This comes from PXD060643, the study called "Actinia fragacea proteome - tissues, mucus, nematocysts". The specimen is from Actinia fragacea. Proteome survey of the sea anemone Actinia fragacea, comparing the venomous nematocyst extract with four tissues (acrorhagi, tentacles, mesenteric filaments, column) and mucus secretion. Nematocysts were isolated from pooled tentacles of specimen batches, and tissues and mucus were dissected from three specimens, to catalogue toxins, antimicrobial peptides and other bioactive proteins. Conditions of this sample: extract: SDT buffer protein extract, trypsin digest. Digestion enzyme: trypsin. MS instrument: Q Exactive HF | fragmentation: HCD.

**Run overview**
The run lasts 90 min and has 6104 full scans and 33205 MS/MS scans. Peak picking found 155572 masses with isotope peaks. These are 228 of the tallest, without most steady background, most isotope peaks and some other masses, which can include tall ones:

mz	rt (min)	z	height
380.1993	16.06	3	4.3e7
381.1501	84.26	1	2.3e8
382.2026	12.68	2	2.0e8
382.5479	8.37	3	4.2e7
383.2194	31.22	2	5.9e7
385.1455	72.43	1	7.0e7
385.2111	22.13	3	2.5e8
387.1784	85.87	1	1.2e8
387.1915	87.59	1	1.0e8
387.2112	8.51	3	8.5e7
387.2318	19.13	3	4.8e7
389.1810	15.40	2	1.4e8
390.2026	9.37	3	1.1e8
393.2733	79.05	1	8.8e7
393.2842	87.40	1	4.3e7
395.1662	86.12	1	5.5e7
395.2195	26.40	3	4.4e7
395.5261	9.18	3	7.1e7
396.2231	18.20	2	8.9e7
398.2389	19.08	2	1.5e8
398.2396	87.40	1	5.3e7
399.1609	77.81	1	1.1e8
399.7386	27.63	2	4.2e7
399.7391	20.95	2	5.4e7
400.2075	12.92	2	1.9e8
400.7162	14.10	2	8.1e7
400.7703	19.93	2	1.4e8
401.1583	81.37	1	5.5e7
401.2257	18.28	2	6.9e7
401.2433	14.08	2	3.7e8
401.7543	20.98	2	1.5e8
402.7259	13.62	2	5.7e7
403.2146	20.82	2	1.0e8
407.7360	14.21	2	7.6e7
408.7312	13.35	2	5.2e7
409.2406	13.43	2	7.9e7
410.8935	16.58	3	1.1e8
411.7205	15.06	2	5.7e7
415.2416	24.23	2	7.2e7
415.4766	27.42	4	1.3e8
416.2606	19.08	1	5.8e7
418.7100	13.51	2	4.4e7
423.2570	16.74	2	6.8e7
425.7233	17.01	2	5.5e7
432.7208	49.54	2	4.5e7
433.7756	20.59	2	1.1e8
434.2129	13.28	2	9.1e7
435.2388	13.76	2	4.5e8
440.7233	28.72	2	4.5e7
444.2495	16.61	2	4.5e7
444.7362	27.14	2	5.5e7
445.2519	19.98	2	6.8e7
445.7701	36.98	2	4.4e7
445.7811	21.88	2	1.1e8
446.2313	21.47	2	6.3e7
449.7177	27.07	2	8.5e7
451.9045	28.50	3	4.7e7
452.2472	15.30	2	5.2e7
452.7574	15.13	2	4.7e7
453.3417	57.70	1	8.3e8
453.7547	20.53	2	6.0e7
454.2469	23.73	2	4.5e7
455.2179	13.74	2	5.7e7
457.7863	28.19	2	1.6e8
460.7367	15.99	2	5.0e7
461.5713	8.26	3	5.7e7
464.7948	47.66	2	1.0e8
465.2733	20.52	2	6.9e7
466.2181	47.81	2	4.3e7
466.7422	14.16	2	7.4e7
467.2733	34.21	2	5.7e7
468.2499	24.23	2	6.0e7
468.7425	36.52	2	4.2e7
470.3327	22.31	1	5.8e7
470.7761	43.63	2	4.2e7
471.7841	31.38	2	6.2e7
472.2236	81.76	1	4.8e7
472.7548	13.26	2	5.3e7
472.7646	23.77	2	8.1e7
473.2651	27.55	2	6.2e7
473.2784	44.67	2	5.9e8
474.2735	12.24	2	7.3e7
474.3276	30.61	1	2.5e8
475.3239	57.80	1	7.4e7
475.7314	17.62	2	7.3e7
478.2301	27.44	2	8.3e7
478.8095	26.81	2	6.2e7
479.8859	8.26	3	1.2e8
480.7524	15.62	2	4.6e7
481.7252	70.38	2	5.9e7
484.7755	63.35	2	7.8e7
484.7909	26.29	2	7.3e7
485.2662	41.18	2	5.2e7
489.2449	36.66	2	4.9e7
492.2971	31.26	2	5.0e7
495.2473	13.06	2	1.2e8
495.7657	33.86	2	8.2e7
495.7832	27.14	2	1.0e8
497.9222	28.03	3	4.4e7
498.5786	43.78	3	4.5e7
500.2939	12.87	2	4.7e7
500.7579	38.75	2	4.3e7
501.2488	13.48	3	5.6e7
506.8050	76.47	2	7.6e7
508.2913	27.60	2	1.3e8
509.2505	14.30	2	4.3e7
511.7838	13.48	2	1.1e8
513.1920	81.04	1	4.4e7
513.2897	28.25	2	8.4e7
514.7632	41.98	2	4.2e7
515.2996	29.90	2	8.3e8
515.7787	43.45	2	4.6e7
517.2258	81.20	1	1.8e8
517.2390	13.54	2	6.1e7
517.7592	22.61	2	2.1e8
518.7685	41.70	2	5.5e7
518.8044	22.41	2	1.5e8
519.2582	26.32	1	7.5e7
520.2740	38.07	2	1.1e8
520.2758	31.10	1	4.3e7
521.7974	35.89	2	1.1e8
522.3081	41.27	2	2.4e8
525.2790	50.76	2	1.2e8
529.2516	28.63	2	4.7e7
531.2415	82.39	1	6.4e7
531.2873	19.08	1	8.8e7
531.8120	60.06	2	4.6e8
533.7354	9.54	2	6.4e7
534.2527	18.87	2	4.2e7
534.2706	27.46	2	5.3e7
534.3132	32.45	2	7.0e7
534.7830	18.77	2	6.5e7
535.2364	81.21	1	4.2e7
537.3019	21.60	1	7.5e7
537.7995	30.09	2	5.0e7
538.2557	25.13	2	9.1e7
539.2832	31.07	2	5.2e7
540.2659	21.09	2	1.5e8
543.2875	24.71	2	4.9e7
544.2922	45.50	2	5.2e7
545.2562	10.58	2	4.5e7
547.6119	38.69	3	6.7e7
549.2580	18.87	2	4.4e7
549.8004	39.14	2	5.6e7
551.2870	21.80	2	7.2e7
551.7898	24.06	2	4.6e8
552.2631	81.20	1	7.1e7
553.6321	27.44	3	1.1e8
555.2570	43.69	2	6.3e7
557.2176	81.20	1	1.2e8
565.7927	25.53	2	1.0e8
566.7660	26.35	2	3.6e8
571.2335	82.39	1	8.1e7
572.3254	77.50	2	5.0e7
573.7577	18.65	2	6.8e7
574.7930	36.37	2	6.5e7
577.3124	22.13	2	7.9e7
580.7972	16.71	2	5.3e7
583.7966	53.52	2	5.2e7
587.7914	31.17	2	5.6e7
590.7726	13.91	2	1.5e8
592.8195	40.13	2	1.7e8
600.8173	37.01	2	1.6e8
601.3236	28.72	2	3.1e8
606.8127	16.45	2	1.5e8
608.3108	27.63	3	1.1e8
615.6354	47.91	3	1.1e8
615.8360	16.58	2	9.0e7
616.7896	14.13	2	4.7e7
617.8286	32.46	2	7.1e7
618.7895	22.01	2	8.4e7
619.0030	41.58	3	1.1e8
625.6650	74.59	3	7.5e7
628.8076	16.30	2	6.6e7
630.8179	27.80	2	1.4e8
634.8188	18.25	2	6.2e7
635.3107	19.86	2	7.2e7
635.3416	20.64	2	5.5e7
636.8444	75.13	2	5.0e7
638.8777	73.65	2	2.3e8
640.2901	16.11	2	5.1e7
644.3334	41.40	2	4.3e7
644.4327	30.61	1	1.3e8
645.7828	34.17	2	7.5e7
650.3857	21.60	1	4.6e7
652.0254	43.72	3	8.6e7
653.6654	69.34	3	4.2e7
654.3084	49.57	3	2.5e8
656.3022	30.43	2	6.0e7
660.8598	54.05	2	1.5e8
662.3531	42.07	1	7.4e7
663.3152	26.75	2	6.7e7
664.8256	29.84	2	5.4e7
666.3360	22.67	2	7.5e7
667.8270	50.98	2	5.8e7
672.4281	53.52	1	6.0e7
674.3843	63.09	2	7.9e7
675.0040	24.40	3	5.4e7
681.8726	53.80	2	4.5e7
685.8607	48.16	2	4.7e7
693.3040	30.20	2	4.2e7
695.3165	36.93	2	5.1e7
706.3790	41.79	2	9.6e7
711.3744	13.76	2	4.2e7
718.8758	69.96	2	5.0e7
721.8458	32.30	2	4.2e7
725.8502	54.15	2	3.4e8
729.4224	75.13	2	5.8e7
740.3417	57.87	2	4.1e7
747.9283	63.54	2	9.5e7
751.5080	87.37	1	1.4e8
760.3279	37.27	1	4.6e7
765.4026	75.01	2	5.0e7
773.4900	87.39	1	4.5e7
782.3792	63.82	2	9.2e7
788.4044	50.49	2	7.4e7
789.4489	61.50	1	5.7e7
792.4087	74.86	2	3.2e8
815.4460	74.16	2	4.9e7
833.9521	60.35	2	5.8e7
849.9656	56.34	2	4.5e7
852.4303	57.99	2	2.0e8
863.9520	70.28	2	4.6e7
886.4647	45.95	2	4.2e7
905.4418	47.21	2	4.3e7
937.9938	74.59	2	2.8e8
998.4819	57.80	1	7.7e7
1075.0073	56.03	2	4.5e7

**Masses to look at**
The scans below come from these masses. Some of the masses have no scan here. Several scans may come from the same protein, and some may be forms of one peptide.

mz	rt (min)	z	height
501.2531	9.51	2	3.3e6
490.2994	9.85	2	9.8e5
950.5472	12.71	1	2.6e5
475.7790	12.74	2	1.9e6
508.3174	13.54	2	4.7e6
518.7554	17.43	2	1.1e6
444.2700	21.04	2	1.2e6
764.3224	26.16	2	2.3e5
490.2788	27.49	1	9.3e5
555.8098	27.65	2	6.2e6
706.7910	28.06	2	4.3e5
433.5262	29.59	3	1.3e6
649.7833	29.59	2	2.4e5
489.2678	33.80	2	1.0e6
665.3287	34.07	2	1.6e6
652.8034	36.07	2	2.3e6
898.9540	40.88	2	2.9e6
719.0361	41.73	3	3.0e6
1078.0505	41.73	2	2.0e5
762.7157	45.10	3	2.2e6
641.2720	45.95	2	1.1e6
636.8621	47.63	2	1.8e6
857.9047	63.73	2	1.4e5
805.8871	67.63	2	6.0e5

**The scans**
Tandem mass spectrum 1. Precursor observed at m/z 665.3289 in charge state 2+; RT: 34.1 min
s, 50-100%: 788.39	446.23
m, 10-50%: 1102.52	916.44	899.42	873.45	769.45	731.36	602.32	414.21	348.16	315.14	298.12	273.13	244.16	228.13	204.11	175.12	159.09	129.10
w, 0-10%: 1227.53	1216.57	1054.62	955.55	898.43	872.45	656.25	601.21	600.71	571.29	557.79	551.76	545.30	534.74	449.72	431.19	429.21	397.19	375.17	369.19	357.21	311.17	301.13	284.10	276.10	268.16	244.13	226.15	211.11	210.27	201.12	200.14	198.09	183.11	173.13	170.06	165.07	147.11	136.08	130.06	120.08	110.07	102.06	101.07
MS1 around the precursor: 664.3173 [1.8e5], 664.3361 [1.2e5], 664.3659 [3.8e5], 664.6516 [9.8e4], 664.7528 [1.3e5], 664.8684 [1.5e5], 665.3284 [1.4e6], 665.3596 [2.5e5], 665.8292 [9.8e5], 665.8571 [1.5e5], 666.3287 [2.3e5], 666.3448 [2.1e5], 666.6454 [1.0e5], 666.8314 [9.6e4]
Peak labels: 101.07 is imm. Q, 102.06 is imm. E, 159.09 is imm. W, 175.12 is y(1), 200.14 is a(2), 211.11 is b(2)-NH3, 228.13 is b(2), 273.13 is internal NW-CO, 301.13 is internal NW, 315.14 is internal WQ, 397.19 is b(3)-NH3, 414.21 is b(3), 429.21 is y(4)-NH3, 446.23 is y(4), 449.72 is y(9)-H2O^2, 545.30 is y(5), 551.76 is y(10)^2, 602.32 is y(6), 731.36 is y(7), 788.39 is y(8), 898.43 is y(9)-H2O, 899.42 is y(9)-NH3, 916.44 is y(9), 1102.52 is y(10), 1216.57 is y(11)
Best match: INWQGEGVPSSR
Posterior probability: 0.99
From: Drebrin-like protein B (LOC116297894, A0A6P8I2N6, Actinia tenebrosa)

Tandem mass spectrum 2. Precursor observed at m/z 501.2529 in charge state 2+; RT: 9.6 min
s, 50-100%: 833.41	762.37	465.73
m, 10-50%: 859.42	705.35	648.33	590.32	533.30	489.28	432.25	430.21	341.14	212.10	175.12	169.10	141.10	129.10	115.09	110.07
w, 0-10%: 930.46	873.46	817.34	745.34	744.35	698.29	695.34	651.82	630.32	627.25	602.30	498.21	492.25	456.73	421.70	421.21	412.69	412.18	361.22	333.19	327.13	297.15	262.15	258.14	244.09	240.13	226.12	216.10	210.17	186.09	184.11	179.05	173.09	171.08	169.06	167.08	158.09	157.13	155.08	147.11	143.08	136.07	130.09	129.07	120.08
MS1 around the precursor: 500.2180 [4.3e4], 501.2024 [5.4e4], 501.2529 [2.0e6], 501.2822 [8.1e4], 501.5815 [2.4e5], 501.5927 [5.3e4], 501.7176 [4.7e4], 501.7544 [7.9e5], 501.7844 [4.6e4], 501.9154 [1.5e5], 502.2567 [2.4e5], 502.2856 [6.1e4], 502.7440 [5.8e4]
Peak labels: 129.07 is internal AG, 141.10 is a(2), 158.09 is y(1)-NH3, 169.10 is b(2), 175.12 is y(1), 226.12 is internal PAG, 240.13 is b(3), 244.09 is internal AGD, 258.14 is internal TGV, 297.15 is b(4), 333.19 is y(3), 341.14 is internal PAGD, 412.18 is b(5), 432.25 is y(4), 456.73 is y(10)-H2O^2, 465.73 is y(10)^2, 489.28 is y(5), 492.25 is precursor-H2O^2, 590.32 is y(6), 705.35 is y(7), 744.35 is y(8)-H2O, 745.34 is y(8)-NH3, 762.37 is y(8), 833.41 is y(9), 930.46 is y(10)
Best match: APAGDTGVSAR
Posterior probability: 0.99
From: Drebrin-like protein B (LOC116297894, A0A6P8I2N6, Actinia tenebrosa)

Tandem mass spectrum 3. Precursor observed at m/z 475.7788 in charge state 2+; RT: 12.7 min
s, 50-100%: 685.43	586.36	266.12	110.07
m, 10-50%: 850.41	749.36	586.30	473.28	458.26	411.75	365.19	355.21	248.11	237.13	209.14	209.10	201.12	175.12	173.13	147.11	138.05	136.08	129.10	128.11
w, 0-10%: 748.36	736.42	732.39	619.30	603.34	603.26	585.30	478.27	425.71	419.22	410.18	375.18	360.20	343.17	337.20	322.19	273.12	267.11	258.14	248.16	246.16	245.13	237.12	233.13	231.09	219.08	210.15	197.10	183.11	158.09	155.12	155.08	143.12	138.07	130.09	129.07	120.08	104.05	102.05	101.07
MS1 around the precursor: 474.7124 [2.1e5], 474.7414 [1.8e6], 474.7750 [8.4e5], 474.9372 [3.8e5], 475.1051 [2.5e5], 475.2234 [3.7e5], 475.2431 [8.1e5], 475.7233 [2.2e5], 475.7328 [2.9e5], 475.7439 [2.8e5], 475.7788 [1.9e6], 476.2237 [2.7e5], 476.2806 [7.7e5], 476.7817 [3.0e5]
Peak labels: 101.07 is a(2), 110.07 is imm. H, 129.07 is b(2), 158.09 is y(1)-NH3, 175.12 is y(1), 209.10 is internal AH, 209.14 is internal HV-CO, 237.13 is internal HV, 246.16 is y(2), 248.11 is b(3)-H2O, 266.12 is b(3), 337.20 is a(4), 343.17 is y(3)-NH3, 360.20 is y(3), 365.19 is b(4), 411.75 is y(7)^2, 473.28 is y(4), 478.27 is b(5), 586.36 is y(5), 685.43 is y(6)
Best match: GAHVIINAR
Posterior probability: 0.99
From: Drebrin-like protein B (LOC116297894, A0A6P8I2N6, Actinia tenebrosa)

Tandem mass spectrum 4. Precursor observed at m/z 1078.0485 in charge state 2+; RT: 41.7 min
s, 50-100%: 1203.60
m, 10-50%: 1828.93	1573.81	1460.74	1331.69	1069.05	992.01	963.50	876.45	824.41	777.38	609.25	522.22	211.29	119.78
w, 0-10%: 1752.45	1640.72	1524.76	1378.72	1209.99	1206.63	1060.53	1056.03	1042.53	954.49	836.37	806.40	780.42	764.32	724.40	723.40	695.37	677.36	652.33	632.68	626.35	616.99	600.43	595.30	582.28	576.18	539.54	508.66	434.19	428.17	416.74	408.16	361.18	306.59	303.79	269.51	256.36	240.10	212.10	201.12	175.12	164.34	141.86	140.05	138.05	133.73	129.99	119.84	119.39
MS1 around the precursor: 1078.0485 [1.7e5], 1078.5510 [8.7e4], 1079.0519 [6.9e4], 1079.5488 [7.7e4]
Peak labels: 175.12 is y(1), 212.10 is b(3)-H2O, 361.18 is y(3), 582.28 is b(7), 595.30 is internal PPGTLE, 626.35 is internal PGTLEK, 677.36 is b(8)-H2O, 695.37 is b(8), 777.38 is y(7), 806.40 is b(9)-H2O, 824.41 is b(9), 876.45 is y(8), 954.49 is y(18)-H2O^2, 963.50 is y(18)^2, 992.01 is y(19)^2, 1042.53 is y(20)^2, 1069.05 is precursor-H2O^2, 1203.60 is y(11), 1331.69 is y(12), 1378.72 is b(14), 1460.74 is y(13), 1573.81 is y(14), 1828.93 is y(17)
Best match: ATGPPGTLEKPTEVPTAFGER
Posterior probability: 0.99
From: Cytochrome c oxidase subunit 5B, mitochondrial-like (LOC116293576, A0A6P8HW62, Actinia tenebrosa)

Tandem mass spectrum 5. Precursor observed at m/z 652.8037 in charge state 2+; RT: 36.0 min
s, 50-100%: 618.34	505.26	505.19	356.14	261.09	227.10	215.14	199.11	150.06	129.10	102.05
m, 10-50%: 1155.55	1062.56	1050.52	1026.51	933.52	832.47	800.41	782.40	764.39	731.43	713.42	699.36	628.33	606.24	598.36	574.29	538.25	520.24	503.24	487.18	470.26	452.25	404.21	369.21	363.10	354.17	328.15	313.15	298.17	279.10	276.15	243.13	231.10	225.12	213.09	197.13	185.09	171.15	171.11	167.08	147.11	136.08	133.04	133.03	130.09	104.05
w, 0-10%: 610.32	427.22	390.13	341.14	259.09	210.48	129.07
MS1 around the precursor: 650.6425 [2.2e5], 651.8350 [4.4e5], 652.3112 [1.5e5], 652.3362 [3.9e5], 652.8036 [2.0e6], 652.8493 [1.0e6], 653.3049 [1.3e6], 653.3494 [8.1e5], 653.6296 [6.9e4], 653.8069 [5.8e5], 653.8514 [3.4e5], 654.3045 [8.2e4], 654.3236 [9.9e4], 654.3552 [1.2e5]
Peak labels: 102.05 is imm. E, 104.05 is imm. M, 150.06 is y(1), 261.09 is y(2)-H2O, 279.10 is y(2), 298.17 is internal PSI, 313.15 is b(3)-H2O, 328.15 is internal TPE, 356.14 is internal PEE, 369.21 is internal PSIA, 390.13 is y(3)-H2O, 470.26 is internal PSIAT, 487.18 is y(4)-H2O, 505.19 is y(4), 606.24 is y(5), 610.32 is b(6)-H2O, 628.33 is b(6), 699.36 is b(7), 782.40 is b(8)-H2O, 800.41 is b(8), 1026.51 is b(10), 1155.55 is b(11)
Best match: DSKPSIATPEEM
Posterior probability: 0.90
From: Cytochrome c oxidase subunit 5B, mitochondrial-like (LOC116293576, A0A6P8HW62, Actinia tenebrosa)

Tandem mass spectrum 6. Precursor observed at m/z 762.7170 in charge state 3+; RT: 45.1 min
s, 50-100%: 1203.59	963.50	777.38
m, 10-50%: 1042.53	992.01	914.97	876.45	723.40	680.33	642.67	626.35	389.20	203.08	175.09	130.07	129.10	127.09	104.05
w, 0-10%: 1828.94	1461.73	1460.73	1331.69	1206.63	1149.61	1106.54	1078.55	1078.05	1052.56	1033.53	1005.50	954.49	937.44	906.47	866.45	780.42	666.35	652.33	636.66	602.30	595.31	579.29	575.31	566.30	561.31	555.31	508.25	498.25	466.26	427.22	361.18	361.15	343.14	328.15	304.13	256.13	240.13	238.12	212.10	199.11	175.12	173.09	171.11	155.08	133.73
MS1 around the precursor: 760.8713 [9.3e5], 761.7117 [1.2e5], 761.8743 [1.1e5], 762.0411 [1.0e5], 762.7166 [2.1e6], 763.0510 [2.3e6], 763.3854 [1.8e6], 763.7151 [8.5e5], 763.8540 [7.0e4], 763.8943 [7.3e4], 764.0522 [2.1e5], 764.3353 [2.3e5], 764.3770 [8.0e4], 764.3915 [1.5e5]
Relative to scan 4, this peptide measures about 131.05 Da heavier. Shared peaks include that scan's y(3), y(7), y(8), y(11), y(12), y(13), y(17) and y(20)^2.
Peak labels: 104.05 is imm. M, 127.09 is internal GP-CO, 155.08 is internal GP, 171.11 is internal PT-CO, 173.09 is internal AT, 175.09 is a(2), 175.12 is y(1), 199.11 is internal PT, 203.08 is b(2), 238.12 is internal TGP-H2O, 256.13 is internal TGP, 304.13 is b(3), 328.15 is internal PTE, 343.14 is b(4)-H2O, 361.15 is b(4), 361.18 is y(3), 389.20 is y(7)^2, 427.22 is internal PTEV, 466.26 is internal PPGTL, 498.25 is internal PGTLE, 508.25 is y(4), 579.29 is y(5), 595.31 is internal PPGTLE, 602.30 is y(11)^2, 626.35 is internal PGTLEK, 666.35 is y(12)^2, 680.33 is y(6), 777.38 is y(7), 866.45 is y(16)^2, 876.45 is y(8), 906.47 is y(17)-NH3^2, 914.97 is y(17)^2, 937.44 is b(10)-H2O, 1005.50 is y(9), 1033.53 is y(20)-H2O^2, 1042.53 is y(20)^2, 1078.05 is y(21)^2, 1078.55 is y(21)^2 iso1, 1106.54 is y(10), 1203.59 is y(11), 1331.69 is y(12), 1460.73 is y(13), 1461.73 is y(13) iso1, 1828.94 is y(17)
Best match: MATGPPGTLEKPTEVPTAFGER
Posterior probability: 0.99
From: Cytochrome c oxidase subunit 5B, mitochondrial-like (LOC116293576, A0A6P8HW62, Actinia tenebrosa)

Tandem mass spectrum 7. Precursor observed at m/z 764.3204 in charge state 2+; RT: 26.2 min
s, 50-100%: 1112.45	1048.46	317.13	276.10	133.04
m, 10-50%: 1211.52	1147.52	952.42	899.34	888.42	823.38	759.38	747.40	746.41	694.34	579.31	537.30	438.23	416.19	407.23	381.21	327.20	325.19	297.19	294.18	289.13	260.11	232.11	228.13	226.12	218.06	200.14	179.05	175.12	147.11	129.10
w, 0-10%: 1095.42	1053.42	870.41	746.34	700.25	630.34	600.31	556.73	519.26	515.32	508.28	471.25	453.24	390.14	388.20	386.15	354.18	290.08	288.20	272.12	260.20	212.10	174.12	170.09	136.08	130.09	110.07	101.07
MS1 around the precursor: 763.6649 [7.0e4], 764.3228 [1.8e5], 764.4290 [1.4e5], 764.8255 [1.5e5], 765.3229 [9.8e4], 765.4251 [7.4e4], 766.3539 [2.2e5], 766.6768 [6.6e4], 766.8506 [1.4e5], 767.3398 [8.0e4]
Peak labels: 129.10 is a(2), 130.09 is y(1)-NH3, 133.04 is imm. C(cam), 147.11 is y(1), 260.20 is y(2), 289.13 is a(3), 317.13 is b(3), 388.20 is a(4), 407.23 is y(3), 416.19 is b(4), 508.28 is y(4), 515.32 is y(5)-CH4SO, 556.73 is y(9)^2, 579.31 is y(5), 630.34 is y(6)-CH4SO, 694.34 is y(6), 759.38 is y(7)-CH4SO, 823.38 is y(7), 888.42 is y(8)-CH4SO, 952.42 is y(8), 1048.46 is y(9)-CH4SO, 1095.42 is y(9)-NH3, 1112.45 is y(9), 1147.52 is y(10)-CH4SO, 1211.52 is y(10)
Best match: VGC[+57.0215]VC[+57.0215]EEDATM[+15.9949]IK
Posterior probability: 0.90
From: Cytochrome c oxidase subunit 5B, mitochondrial-like (LOC116293576, A0A6P8HW62, Actinia tenebrosa)

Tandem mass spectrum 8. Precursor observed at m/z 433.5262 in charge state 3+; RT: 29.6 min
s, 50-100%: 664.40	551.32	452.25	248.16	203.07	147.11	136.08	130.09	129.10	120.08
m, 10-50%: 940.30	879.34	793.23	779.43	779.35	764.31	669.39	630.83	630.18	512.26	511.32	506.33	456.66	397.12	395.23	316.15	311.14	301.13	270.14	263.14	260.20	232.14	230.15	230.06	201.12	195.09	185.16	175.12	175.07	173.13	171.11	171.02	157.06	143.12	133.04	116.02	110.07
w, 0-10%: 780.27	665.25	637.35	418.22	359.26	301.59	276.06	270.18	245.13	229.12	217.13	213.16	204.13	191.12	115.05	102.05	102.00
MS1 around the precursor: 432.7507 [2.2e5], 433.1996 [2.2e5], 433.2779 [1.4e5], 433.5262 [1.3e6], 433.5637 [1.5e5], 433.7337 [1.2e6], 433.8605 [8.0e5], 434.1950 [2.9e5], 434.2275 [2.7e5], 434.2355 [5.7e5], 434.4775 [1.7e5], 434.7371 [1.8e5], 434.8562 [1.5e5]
Peak labels: 110.07 is imm. H, 120.08 is imm. F, 129.10 is y(1)-H2O, 130.09 is y(1)-NH3, 133.04 is a(1), 136.08 is imm. Y, 147.11 is y(1), 260.20 is y(2), 276.06 is b(2), 359.26 is y(3), 397.12 is b(6)^2, 506.33 is y(4), 512.26 is y(8)^2, 630.18 is b(5), 669.39 is y(5), 793.23 is b(6), 940.30 is b(7)
Best match: C[+57.0215]DC[+57.0215]GHYFVIK
Posterior probability: 0.99
From: Cytochrome c oxidase subunit 5B, mitochondrial-like (LOC116293576, A0A6P8HW62, Actinia tenebrosa)

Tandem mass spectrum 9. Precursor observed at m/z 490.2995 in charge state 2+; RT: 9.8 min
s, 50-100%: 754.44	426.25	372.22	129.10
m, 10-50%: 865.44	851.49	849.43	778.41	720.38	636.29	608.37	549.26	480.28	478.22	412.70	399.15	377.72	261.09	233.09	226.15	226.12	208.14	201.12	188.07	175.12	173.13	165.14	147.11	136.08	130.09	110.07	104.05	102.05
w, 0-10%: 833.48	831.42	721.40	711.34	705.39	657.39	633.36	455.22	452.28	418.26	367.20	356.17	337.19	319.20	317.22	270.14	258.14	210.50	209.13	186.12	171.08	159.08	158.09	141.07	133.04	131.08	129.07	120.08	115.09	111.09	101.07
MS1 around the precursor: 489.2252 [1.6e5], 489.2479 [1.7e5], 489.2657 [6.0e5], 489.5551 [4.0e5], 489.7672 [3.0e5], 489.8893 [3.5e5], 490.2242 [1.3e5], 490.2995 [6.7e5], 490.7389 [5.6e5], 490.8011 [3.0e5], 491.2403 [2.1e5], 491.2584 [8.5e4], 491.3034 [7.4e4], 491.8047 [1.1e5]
Peak labels: 101.07 is imm. Q, 129.10 is y(1)-H2O, 130.09 is y(1)-NH3, 147.11 is y(1), 208.14 is b(2)-H2O, 209.13 is b(2)-NH3, 226.15 is b(2), 258.14 is y(2)-NH3, 270.14 is internal PTA, 367.20 is internal PPTA, 372.22 is y(3), 377.72 is y(7)^2, 426.25 is y(8)^2, 480.28 is internal PPTAL, 608.37 is b(6), 657.39 is y(6), 754.44 is y(7), 833.48 is b(8), 851.49 is y(8)
Best match: KPPTALPQK
Posterior probability: 0.99
From: Drebrin-like protein B (LOC116297894, A0A6P8I2N6, Actinia tenebrosa)

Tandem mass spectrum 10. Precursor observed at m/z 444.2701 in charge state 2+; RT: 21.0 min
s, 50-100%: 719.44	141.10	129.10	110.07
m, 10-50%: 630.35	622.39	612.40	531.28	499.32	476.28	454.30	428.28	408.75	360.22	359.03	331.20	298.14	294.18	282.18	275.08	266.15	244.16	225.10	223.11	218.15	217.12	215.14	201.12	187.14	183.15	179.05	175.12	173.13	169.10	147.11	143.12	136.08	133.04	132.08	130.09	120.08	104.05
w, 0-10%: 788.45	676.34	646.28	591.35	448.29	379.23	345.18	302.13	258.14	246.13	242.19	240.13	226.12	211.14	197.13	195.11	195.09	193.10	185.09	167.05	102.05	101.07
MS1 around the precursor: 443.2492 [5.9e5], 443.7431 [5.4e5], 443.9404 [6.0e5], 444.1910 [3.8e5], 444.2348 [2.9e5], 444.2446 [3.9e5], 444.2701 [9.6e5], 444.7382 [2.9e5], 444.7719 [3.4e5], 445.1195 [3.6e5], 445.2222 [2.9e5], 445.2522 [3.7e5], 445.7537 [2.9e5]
Peak labels: 129.10 is y(1)-H2O, 130.09 is y(1)-NH3, 141.10 is a(2), 147.11 is y(1), 169.10 is b(2), 244.16 is y(2), 266.15 is b(3), 282.18 is internal APL, 360.22 is y(7)^2, 379.23 is internal PAPL, 408.75 is y(8)^2, 454.30 is y(4), 476.28 is internal PPAPL, 531.28 is b(6), 622.39 is y(6), 719.44 is y(7)
Best match: APPPAPLPK
Posterior probability: 0.99
From: Drebrin-like protein B (LOC116297894, A0A6P8I2N6, Actinia tenebrosa)

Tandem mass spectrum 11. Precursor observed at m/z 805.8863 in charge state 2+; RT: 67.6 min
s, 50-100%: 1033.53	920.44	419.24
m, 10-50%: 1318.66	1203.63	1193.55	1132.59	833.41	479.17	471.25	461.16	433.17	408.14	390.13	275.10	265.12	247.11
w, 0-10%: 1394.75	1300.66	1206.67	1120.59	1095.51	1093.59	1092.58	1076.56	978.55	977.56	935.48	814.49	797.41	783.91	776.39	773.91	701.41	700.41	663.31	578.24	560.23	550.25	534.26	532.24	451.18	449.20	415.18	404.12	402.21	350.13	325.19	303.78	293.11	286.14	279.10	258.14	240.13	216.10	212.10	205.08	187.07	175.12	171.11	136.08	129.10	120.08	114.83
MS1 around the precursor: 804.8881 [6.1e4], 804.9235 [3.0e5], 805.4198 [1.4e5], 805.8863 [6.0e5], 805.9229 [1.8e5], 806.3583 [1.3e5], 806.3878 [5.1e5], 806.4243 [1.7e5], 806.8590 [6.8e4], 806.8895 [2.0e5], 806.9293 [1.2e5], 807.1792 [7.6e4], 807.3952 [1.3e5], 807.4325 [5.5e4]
Peak labels: 120.08 is imm. F, 136.08 is imm. Y, 171.11 is internal AV, 175.12 is y(1), 187.07 is internal DA, 240.13 is internal ISG-H2O, 258.14 is internal ISG, 265.12 is a(2), 275.10 is b(2)-H2O, 279.10 is internal YD, 286.14 is internal DAV, 293.11 is b(2), 350.13 is internal YDA, 390.13 is b(3)-H2O, 402.21 is y(3)-NH3, 408.14 is b(3), 415.18 is internal GIED, 419.24 is y(3), 449.20 is internal YDAV, 451.18 is a(4), 461.16 is b(4)-H2O, 479.17 is b(4), 534.26 is y(4), 550.25 is a(5), 560.23 is b(5)-H2O, 578.24 is b(5), 663.31 is y(5), 776.39 is y(6), 833.41 is y(7), 920.44 is y(8), 1033.53 is y(9), 1132.59 is y(10), 1203.63 is y(11), 1300.66 is y(12)-H2O, 1318.66 is y(12)
Best match: EYDAVISGIEDPFR
Posterior probability: 0.99
From: Cytochrome c oxidase subunit 5B, mitochondrial-like (LOC116293576, A0A6P8HW62, Actinia tenebrosa)

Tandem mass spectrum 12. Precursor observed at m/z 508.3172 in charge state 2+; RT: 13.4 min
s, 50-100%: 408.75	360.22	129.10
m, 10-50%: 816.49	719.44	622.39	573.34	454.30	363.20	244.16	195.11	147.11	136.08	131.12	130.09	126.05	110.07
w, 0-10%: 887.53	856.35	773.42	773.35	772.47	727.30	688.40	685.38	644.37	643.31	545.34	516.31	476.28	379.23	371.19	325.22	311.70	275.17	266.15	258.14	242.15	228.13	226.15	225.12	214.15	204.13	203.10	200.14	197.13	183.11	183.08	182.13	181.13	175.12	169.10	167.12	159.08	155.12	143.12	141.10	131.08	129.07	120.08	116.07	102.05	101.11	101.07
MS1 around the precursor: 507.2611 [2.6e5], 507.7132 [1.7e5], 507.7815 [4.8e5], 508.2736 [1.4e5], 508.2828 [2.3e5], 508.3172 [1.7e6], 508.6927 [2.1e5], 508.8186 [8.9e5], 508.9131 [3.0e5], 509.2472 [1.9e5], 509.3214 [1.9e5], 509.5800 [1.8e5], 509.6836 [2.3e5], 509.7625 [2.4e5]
Relative to scan 10, this peptide measures about 128.09 Da heavier. The peaks in common include scan 10's y(1), y(2), y(4), y(6), y(7), y(7)^2 and y(8)^2.
Peak labels: 101.11 is a(1), 129.10 is y(1)-H2O, 130.09 is y(1)-NH3, 141.10 is internal AP-CO, 147.11 is y(1), 167.12 is internal PP-CO, 169.10 is internal AP, 182.13 is b(2)-H2O, 183.11 is b(2)-NH3, 195.11 is internal PP, 200.14 is b(2), 226.15 is y(2)-H2O, 244.16 is y(2), 266.15 is internal APP, 311.70 is y(6)^2, 360.22 is y(7)^2, 363.20 is internal APPP, 379.23 is internal PAPL, 408.75 is y(8)^2, 454.30 is y(4), 476.28 is internal PPAPL, 573.34 is internal PPPAPL, 622.39 is y(6), 719.44 is y(7), 772.47 is b(8), 816.49 is y(8), 887.53 is y(9)
Best match: KAPPPAPLPK
Posterior probability: 0.99
From: Drebrin-like protein B (LOC116297894, A0A6P8I2N6, Actinia tenebrosa)

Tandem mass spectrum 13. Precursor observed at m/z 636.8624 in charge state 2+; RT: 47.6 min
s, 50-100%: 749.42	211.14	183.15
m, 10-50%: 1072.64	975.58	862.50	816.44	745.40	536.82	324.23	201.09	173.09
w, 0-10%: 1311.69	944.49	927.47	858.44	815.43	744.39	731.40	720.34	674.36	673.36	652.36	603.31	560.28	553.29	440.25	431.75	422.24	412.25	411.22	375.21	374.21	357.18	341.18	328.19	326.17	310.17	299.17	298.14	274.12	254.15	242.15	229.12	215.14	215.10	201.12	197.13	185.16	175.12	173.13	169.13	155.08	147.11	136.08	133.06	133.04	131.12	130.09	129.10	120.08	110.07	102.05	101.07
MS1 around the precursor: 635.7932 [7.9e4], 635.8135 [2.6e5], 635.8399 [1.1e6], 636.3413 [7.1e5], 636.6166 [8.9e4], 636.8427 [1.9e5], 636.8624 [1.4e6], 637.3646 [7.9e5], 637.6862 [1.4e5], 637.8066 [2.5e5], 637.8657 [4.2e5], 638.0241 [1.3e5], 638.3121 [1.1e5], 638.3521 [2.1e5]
Peak labels: 102.05 is imm. E, 129.10 is y(1)-H2O, 130.09 is y(1)-NH3, 136.08 is imm. Y, 147.11 is y(1), 169.13 is internal PV-CO, 173.09 is a(2), 183.15 is internal PI-CO, 197.13 is internal PV, 201.09 is b(2), 211.14 is internal PI, 254.15 is internal PVG, 298.14 is b(3), 310.17 is y(2), 324.23 is internal PIL, 341.18 is internal PVGS, 375.21 is y(7)^2, 411.22 is b(4), 431.75 is y(8)^2, 440.25 is internal PVGSV, 536.82 is y(10)^2, 553.29 is y(5), 603.31 is internal PVGSVY, 652.36 is y(6), 731.40 is y(7)-H2O, 749.42 is y(7), 862.50 is y(8), 975.58 is y(9), 1072.64 is y(10)
Best match: AEPILPVGSVYK
Posterior probability: 0.99
From: Drebrin-like protein B (LOC116297894, A0A6P8I2N6, Actinia tenebrosa)

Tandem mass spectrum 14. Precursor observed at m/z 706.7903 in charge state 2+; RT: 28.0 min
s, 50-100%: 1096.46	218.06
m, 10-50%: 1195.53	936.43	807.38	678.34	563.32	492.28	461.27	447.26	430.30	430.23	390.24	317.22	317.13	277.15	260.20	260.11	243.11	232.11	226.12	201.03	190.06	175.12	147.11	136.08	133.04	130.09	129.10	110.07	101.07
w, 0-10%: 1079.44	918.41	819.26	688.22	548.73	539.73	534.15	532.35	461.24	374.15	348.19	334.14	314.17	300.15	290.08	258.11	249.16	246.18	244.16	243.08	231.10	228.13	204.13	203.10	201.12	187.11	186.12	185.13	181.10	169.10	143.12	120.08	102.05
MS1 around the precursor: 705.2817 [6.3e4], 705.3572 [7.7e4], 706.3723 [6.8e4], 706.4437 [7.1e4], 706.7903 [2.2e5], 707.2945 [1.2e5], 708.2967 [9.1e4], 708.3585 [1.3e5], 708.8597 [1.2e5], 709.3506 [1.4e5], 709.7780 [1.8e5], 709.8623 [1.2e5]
Relative to scan 7, this peptide measures about 115.06 Da lighter. Shared peaks include scan 7's y(1) and y(2). Moved by the same mass: that scan's y(10) to 1096.46 (y(9) here).
Peak labels: 102.05 is imm. E, 129.10 is y(1)-H2O, 130.09 is y(1)-NH3, 133.04 is imm. C(cam), 147.11 is y(1), 190.06 is a(2), 218.06 is b(2), 232.11 is internal C[+57.0215]V-CO, 260.11 is internal C[+57.0215]V, 260.20 is y(2), 290.08 is internal C[+57.0215]E, 317.13 is b(3), 492.28 is y(4), 534.15 is internal C[+57.0215]EED, 539.73 is y(9)-H2O^2, 548.73 is y(9)^2, 563.32 is y(5), 678.34 is y(6), 807.38 is y(7), 918.41 is y(8)-H2O, 936.43 is y(8), 1079.44 is y(9)-NH3, 1096.46 is y(9), 1195.53 is y(10)
Best match: GC[+57.0215]VC[+57.0215]EEDATMIK
Posterior probability: 0.90
From: Cytochrome c oxidase subunit 5B, mitochondrial-like (LOC116293576, A0A6P8HW62, Actinia tenebrosa)

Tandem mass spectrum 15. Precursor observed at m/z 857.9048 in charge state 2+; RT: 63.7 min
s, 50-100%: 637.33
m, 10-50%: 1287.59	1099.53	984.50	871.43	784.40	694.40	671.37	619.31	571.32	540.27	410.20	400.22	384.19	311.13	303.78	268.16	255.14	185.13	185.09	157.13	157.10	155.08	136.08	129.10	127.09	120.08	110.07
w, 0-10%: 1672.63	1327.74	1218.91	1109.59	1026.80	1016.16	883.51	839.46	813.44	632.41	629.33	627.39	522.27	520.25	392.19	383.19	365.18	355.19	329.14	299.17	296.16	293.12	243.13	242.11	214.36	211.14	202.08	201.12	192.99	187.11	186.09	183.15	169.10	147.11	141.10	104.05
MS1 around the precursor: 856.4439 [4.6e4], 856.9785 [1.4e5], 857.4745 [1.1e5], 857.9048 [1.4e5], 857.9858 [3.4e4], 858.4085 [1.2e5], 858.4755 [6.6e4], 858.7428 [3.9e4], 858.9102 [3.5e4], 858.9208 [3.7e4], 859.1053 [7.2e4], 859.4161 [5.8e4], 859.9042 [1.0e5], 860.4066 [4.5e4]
Peak labels: 104.05 is imm. M, 110.07 is imm. H, 120.08 is imm. F, 127.09 is a(2), 129.10 is internal VG-CO, 155.08 is b(2), 157.10 is internal VG, 169.10 is internal SV-H2O, 185.09 is internal PS, 187.11 is internal SV, 201.12 is internal IS, 242.11 is b(3), 255.14 is y(2), 311.13 is b(4)-H2O, 329.14 is b(4), 383.19 is internal PGVE, 384.19 is y(3), 410.20 is b(5)-H2O, 520.25 is internal PGVEH, 522.27 is y(5)-H2O, 540.27 is y(5), 619.31 is y(6)-H2O, 637.33 is y(6), 784.40 is y(7), 871.43 is y(8), 984.50 is y(9), 1099.53 is y(10), 1287.59 is y(12)
Best match: GPSSVGMDISFPGVEHV
Posterior probability: 0.99
From: Neutral alpha-glucosidase AB (LOC116288965, A0A6P8HGI2, Actinia tenebrosa)

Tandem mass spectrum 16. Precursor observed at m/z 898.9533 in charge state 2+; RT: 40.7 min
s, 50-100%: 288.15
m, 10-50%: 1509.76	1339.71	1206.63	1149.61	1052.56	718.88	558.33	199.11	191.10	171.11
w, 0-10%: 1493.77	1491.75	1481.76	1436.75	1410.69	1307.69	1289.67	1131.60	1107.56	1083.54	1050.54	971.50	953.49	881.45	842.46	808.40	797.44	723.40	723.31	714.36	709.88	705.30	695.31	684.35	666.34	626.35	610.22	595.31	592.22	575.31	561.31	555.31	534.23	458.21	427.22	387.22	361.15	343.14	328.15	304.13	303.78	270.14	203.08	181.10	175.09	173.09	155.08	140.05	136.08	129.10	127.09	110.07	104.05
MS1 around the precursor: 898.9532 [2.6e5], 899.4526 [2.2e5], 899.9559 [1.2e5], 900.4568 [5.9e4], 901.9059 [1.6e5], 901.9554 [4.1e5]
Against scan 6, the neutral mass is about 489.24 Da lighter. Shared peaks include that scan's b(2), b(3) and b(4). Moved by the same mass: that scan's y(7) to 288.15 (y(3) here), y(8) to 387.22 (y(4) here), y(11) to 714.36 (y(7) here), y(12) to 842.46 (y(8) here), y(13) to 971.50 (y(9) here).
Peak labels: 104.05 is imm. M, 127.09 is internal GP-CO, 155.08 is internal GP, 171.11 is internal PT-CO, 173.09 is y(2)-H2O, 175.09 is a(2), 181.10 is internal PT-H2O, 191.10 is y(2), 199.11 is internal PT, 203.08 is b(2), 270.14 is y(3)-H2O, 288.15 is y(3), 304.13 is b(3), 328.15 is internal PTE, 343.14 is b(4)-H2O, 361.15 is b(4), 387.22 is y(4), 427.22 is internal PTEV, 458.21 is b(5), 595.31 is internal PPGTLE, 626.35 is internal PGTLEK, 695.31 is b(8)-H2O, 709.88 is y(14)-H2O^2, 714.36 is y(7), 718.88 is y(14)^2, 808.40 is b(9)-H2O, 842.46 is y(8), 953.49 is y(9)-H2O, 971.50 is y(9), 1083.54 is b(11), 1339.71 is y(13), 1410.69 is b(14), 1436.75 is y(14), 1481.76 is a(15), 1491.75 is b(15)-H2O, 1493.77 is y(15), 1509.76 is b(15)
Best match: MATGPPGTLEKPTEVPTA
Posterior probability: 0.99
From: Cytochrome c oxidase subunit 5B, mitochondrial-like (LOC116293576, A0A6P8HW62, Actinia tenebrosa)

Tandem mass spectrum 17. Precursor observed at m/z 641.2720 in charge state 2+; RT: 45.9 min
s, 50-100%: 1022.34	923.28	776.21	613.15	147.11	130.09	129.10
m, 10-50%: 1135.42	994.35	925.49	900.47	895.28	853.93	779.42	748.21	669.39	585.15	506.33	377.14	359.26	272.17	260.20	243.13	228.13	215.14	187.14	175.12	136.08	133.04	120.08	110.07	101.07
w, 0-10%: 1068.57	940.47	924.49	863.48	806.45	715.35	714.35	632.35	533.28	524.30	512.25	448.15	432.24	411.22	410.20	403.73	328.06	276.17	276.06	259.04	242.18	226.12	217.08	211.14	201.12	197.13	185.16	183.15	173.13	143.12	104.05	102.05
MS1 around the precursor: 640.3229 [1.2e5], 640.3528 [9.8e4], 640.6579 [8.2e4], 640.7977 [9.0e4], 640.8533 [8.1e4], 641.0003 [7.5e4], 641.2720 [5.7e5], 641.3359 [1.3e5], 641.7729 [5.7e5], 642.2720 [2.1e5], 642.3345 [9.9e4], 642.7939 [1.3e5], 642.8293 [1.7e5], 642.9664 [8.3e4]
Compared with scan 8, this peptide measures about 17.03 Da lighter. Recurring here: scan 8's y(1), y(2), y(3), y(4), y(5) and y(8)^2. Moved by the same mass: scan 8's b(2) to 259.04, b(5) to 613.15, b(6) to 776.21, b(7) to 923.28.
Peak labels: 110.07 is imm. H, 120.08 is imm. F, 129.10 is y(1)-H2O, 130.09 is y(1)-NH3, 133.04 is imm. C(cam), 136.08 is imm. Y, 147.11 is y(1), 242.18 is y(2)-H2O, 259.04 is b(2), 260.20 is y(2), 276.06 is internal DC[+57.0215], 359.26 is y(3), 403.73 is y(6)^2, 410.20 is internal YFV, 432.24 is y(7)^2, 506.33 is y(4), 512.25 is y(8)^2, 585.15 is a(5), 613.15 is b(5), 669.39 is y(5), 748.21 is a(6), 776.21 is b(6), 806.45 is y(6), 863.48 is y(7), 895.28 is a(7), 923.28 is b(7), 994.35 is a(8), 1022.34 is b(8), 1135.42 is b(9)
Best match: C[+39.9949]DC[+57.0215]GHYFVIK
Posterior probability: 0.75
From: Cytochrome c oxidase subunit 5B, mitochondrial-like (LOC116293576, A0A6P8HW62, Actinia tenebrosa), if the peptide is right

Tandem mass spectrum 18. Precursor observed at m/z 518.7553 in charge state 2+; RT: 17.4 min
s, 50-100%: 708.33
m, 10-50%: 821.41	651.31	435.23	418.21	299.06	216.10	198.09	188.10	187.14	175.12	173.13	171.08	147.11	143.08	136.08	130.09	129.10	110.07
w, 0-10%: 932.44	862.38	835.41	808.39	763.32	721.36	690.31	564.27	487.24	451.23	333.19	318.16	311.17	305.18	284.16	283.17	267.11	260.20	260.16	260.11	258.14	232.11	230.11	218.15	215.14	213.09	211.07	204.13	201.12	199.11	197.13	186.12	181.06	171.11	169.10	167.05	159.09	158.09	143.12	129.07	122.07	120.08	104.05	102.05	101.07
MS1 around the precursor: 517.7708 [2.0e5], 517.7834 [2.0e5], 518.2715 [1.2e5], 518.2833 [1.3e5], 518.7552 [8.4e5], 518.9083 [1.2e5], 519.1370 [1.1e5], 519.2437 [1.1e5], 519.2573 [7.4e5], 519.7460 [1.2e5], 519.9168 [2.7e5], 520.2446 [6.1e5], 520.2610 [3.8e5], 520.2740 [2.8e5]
Peak labels: 102.05 is imm. E, 136.08 is imm. Y, 143.12 is internal IG-CO, 158.09 is y(1)-NH3, 171.11 is internal IG, 175.12 is y(1), 187.14 is internal TI-CO, 188.10 is a(2), 197.13 is internal TI-H2O, 198.09 is b(2)-H2O, 215.14 is internal TI, 216.10 is b(2), 258.14 is internal IGS, 311.17 is b(3)-H2O, 418.21 is y(3)-NH3, 435.23 is y(3), 564.27 is y(4), 651.31 is y(5), 690.31 is y(6)-H2O, 708.33 is y(6), 821.41 is y(7), 862.38 is b(8)
Best match: NTIGSEPYR
Posterior probability: 0.99
From: Neutral alpha-glucosidase AB (LOC116288965, A0A6P8HGI2, Actinia tenebrosa)

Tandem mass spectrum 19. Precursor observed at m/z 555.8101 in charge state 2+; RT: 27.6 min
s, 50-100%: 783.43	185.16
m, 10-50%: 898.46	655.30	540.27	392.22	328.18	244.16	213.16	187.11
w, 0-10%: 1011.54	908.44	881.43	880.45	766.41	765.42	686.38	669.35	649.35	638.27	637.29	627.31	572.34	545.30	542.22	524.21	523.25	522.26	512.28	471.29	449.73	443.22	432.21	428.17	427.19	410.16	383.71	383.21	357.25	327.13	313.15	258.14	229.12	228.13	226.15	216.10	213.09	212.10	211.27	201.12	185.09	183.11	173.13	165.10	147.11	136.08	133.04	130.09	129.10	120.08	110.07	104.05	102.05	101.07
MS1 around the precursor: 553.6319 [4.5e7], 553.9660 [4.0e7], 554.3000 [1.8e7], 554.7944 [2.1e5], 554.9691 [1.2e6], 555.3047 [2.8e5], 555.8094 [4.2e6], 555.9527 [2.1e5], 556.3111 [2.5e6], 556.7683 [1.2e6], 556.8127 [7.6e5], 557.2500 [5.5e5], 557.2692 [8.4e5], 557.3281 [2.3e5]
Peak labels: 129.10 is y(1)-H2O, 130.09 is y(1)-NH3, 147.11 is y(1), 185.09 is internal DP-CO, 185.16 is a(2), 201.12 is internal ID-CO, 212.10 is internal PN, 213.09 is internal DP, 213.16 is b(2), 216.10 is internal NT, 226.15 is y(2)-H2O, 228.13 is internal NL, 229.12 is internal ID, 244.16 is y(2), 313.15 is internal PNT, 327.13 is internal DPN, 328.18 is b(3), 357.25 is y(3), 383.21 is y(7)-H2O^2, 383.71 is y(7)-NH3^2, 392.22 is y(7)^2, 427.19 is internal PNTN, 428.17 is internal DPNT, 443.22 is internal NTNL, 449.73 is y(8)^2, 471.29 is y(4), 540.27 is internal PNTNL, 572.34 is y(5), 669.35 is y(6)-NH3, 686.38 is y(6), 765.42 is y(7)-H2O, 766.41 is y(7)-NH3, 783.43 is y(7), 880.45 is y(8)-H2O, 881.43 is y(8)-NH3, 898.46 is y(8), 1011.54 is y(9)
Best match: VIDPNTNLPK
Posterior probability: 0.99
From: Drebrin-like protein B (LOC116297894, A0A6P8I2N6, Actinia tenebrosa)

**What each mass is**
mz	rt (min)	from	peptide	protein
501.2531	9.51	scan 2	APAGDTGVSAR	Drebrin-like protein B (A0A6P8I2N6)
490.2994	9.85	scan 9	KPPTALPQK	Drebrin-like protein B (A0A6P8I2N6)
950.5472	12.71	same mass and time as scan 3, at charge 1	GAHVIINAR	Drebrin-like protein B (A0A6P8I2N6)
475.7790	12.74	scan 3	GAHVIINAR	Drebrin-like protein B (A0A6P8I2N6)
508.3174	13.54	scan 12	KAPPPAPLPK	Drebrin-like protein B (A0A6P8I2N6)
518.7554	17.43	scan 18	NTIGSEPYR	Neutral alpha-glucosidase AB (A0A6P8HGI2)
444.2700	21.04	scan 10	APPPAPLPK	Drebrin-like protein B (A0A6P8I2N6)
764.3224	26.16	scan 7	VGC[+57.0215]VC[+57.0215]EEDATM[+15.9949]IK	Cytochrome c oxidase subunit 5B, mitochondrial-like (A0A6P8HW62)
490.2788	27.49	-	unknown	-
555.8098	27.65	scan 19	VIDPNTNLPK	Drebrin-like protein B (A0A6P8I2N6)
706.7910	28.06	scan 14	GC[+57.0215]VC[+57.0215]EEDATMIK	Cytochrome c oxidase subunit 5B, mitochondrial-like (A0A6P8HW62)
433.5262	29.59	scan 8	C[+57.0215]DC[+57.0215]GHYFVIK	Cytochrome c oxidase subunit 5B, mitochondrial-like (A0A6P8HW62)
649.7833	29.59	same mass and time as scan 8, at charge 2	C[+57.0215]DC[+57.0215]GHYFVIK	Cytochrome c oxidase subunit 5B, mitochondrial-like (A0A6P8HW62)
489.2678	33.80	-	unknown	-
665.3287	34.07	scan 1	INWQGEGVPSSR	Drebrin-like protein B (A0A6P8I2N6)
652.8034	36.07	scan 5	DSKPSIATPEEM	Cytochrome c oxidase subunit 5B, mitochondrial-like (A0A6P8HW62)
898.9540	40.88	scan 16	MATGPPGTLEKPTEVPTA	Cytochrome c oxidase subunit 5B, mitochondrial-like (A0A6P8HW62)
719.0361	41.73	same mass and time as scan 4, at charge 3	ATGPPGTLEKPTEVPTAFGER	Cytochrome c oxidase subunit 5B, mitochondrial-like (A0A6P8HW62)
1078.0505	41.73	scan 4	ATGPPGTLEKPTEVPTAFGER	Cytochrome c oxidase subunit 5B, mitochondrial-like (A0A6P8HW62)
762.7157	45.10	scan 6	MATGPPGTLEKPTEVPTAFGER	Cytochrome c oxidase subunit 5B, mitochondrial-like (A0A6P8HW62)
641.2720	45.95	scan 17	C[+39.9949]DC[+57.0215]GHYFVIK (uncertain)	Cytochrome c oxidase subunit 5B, mitochondrial-like (A0A6P8HW62), if the peptide is right
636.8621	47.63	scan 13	AEPILPVGSVYK	Drebrin-like protein B (A0A6P8I2N6)
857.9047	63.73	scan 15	GPSSVGMDISFPGVEHV	Neutral alpha-glucosidase AB (A0A6P8HGI2)
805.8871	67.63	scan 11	EYDAVISGIEDPFR	Cytochrome c oxidase subunit 5B, mitochondrial-like (A0A6P8HW62)

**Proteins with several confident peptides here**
- Scans 1, 2, 3, 9, 10, 12, 13 and 19: 8 peptides of Drebrin-like protein B (LOC116297894, A0A6P8I2N6, Actinia tenebrosa). These scans cover residues 69-78, 82-93, 110-118, 150-161, 298-307, 309-317 and 455-465 of its 594 residues.
- Scans 4, 5, 6, 7, 8, 11, 14 and 16: 8 peptides of Cytochrome c oxidase subunit 5B, mitochondrial-like (LOC116293576, A0A6P8HW62, Actinia tenebrosa). These scans cover residues 39-50, 58-71, 74-95, 97-109 and 121-130 of its 139 residues. Scan 17 may belong here too.
- Scans 15 and 18: 2 peptides of Neutral alpha-glucosidase AB (LOC116288965, A0A6P8HGI2, Actinia tenebrosa). These scans cover residues 90-106 and 120-128 of its 783 residues.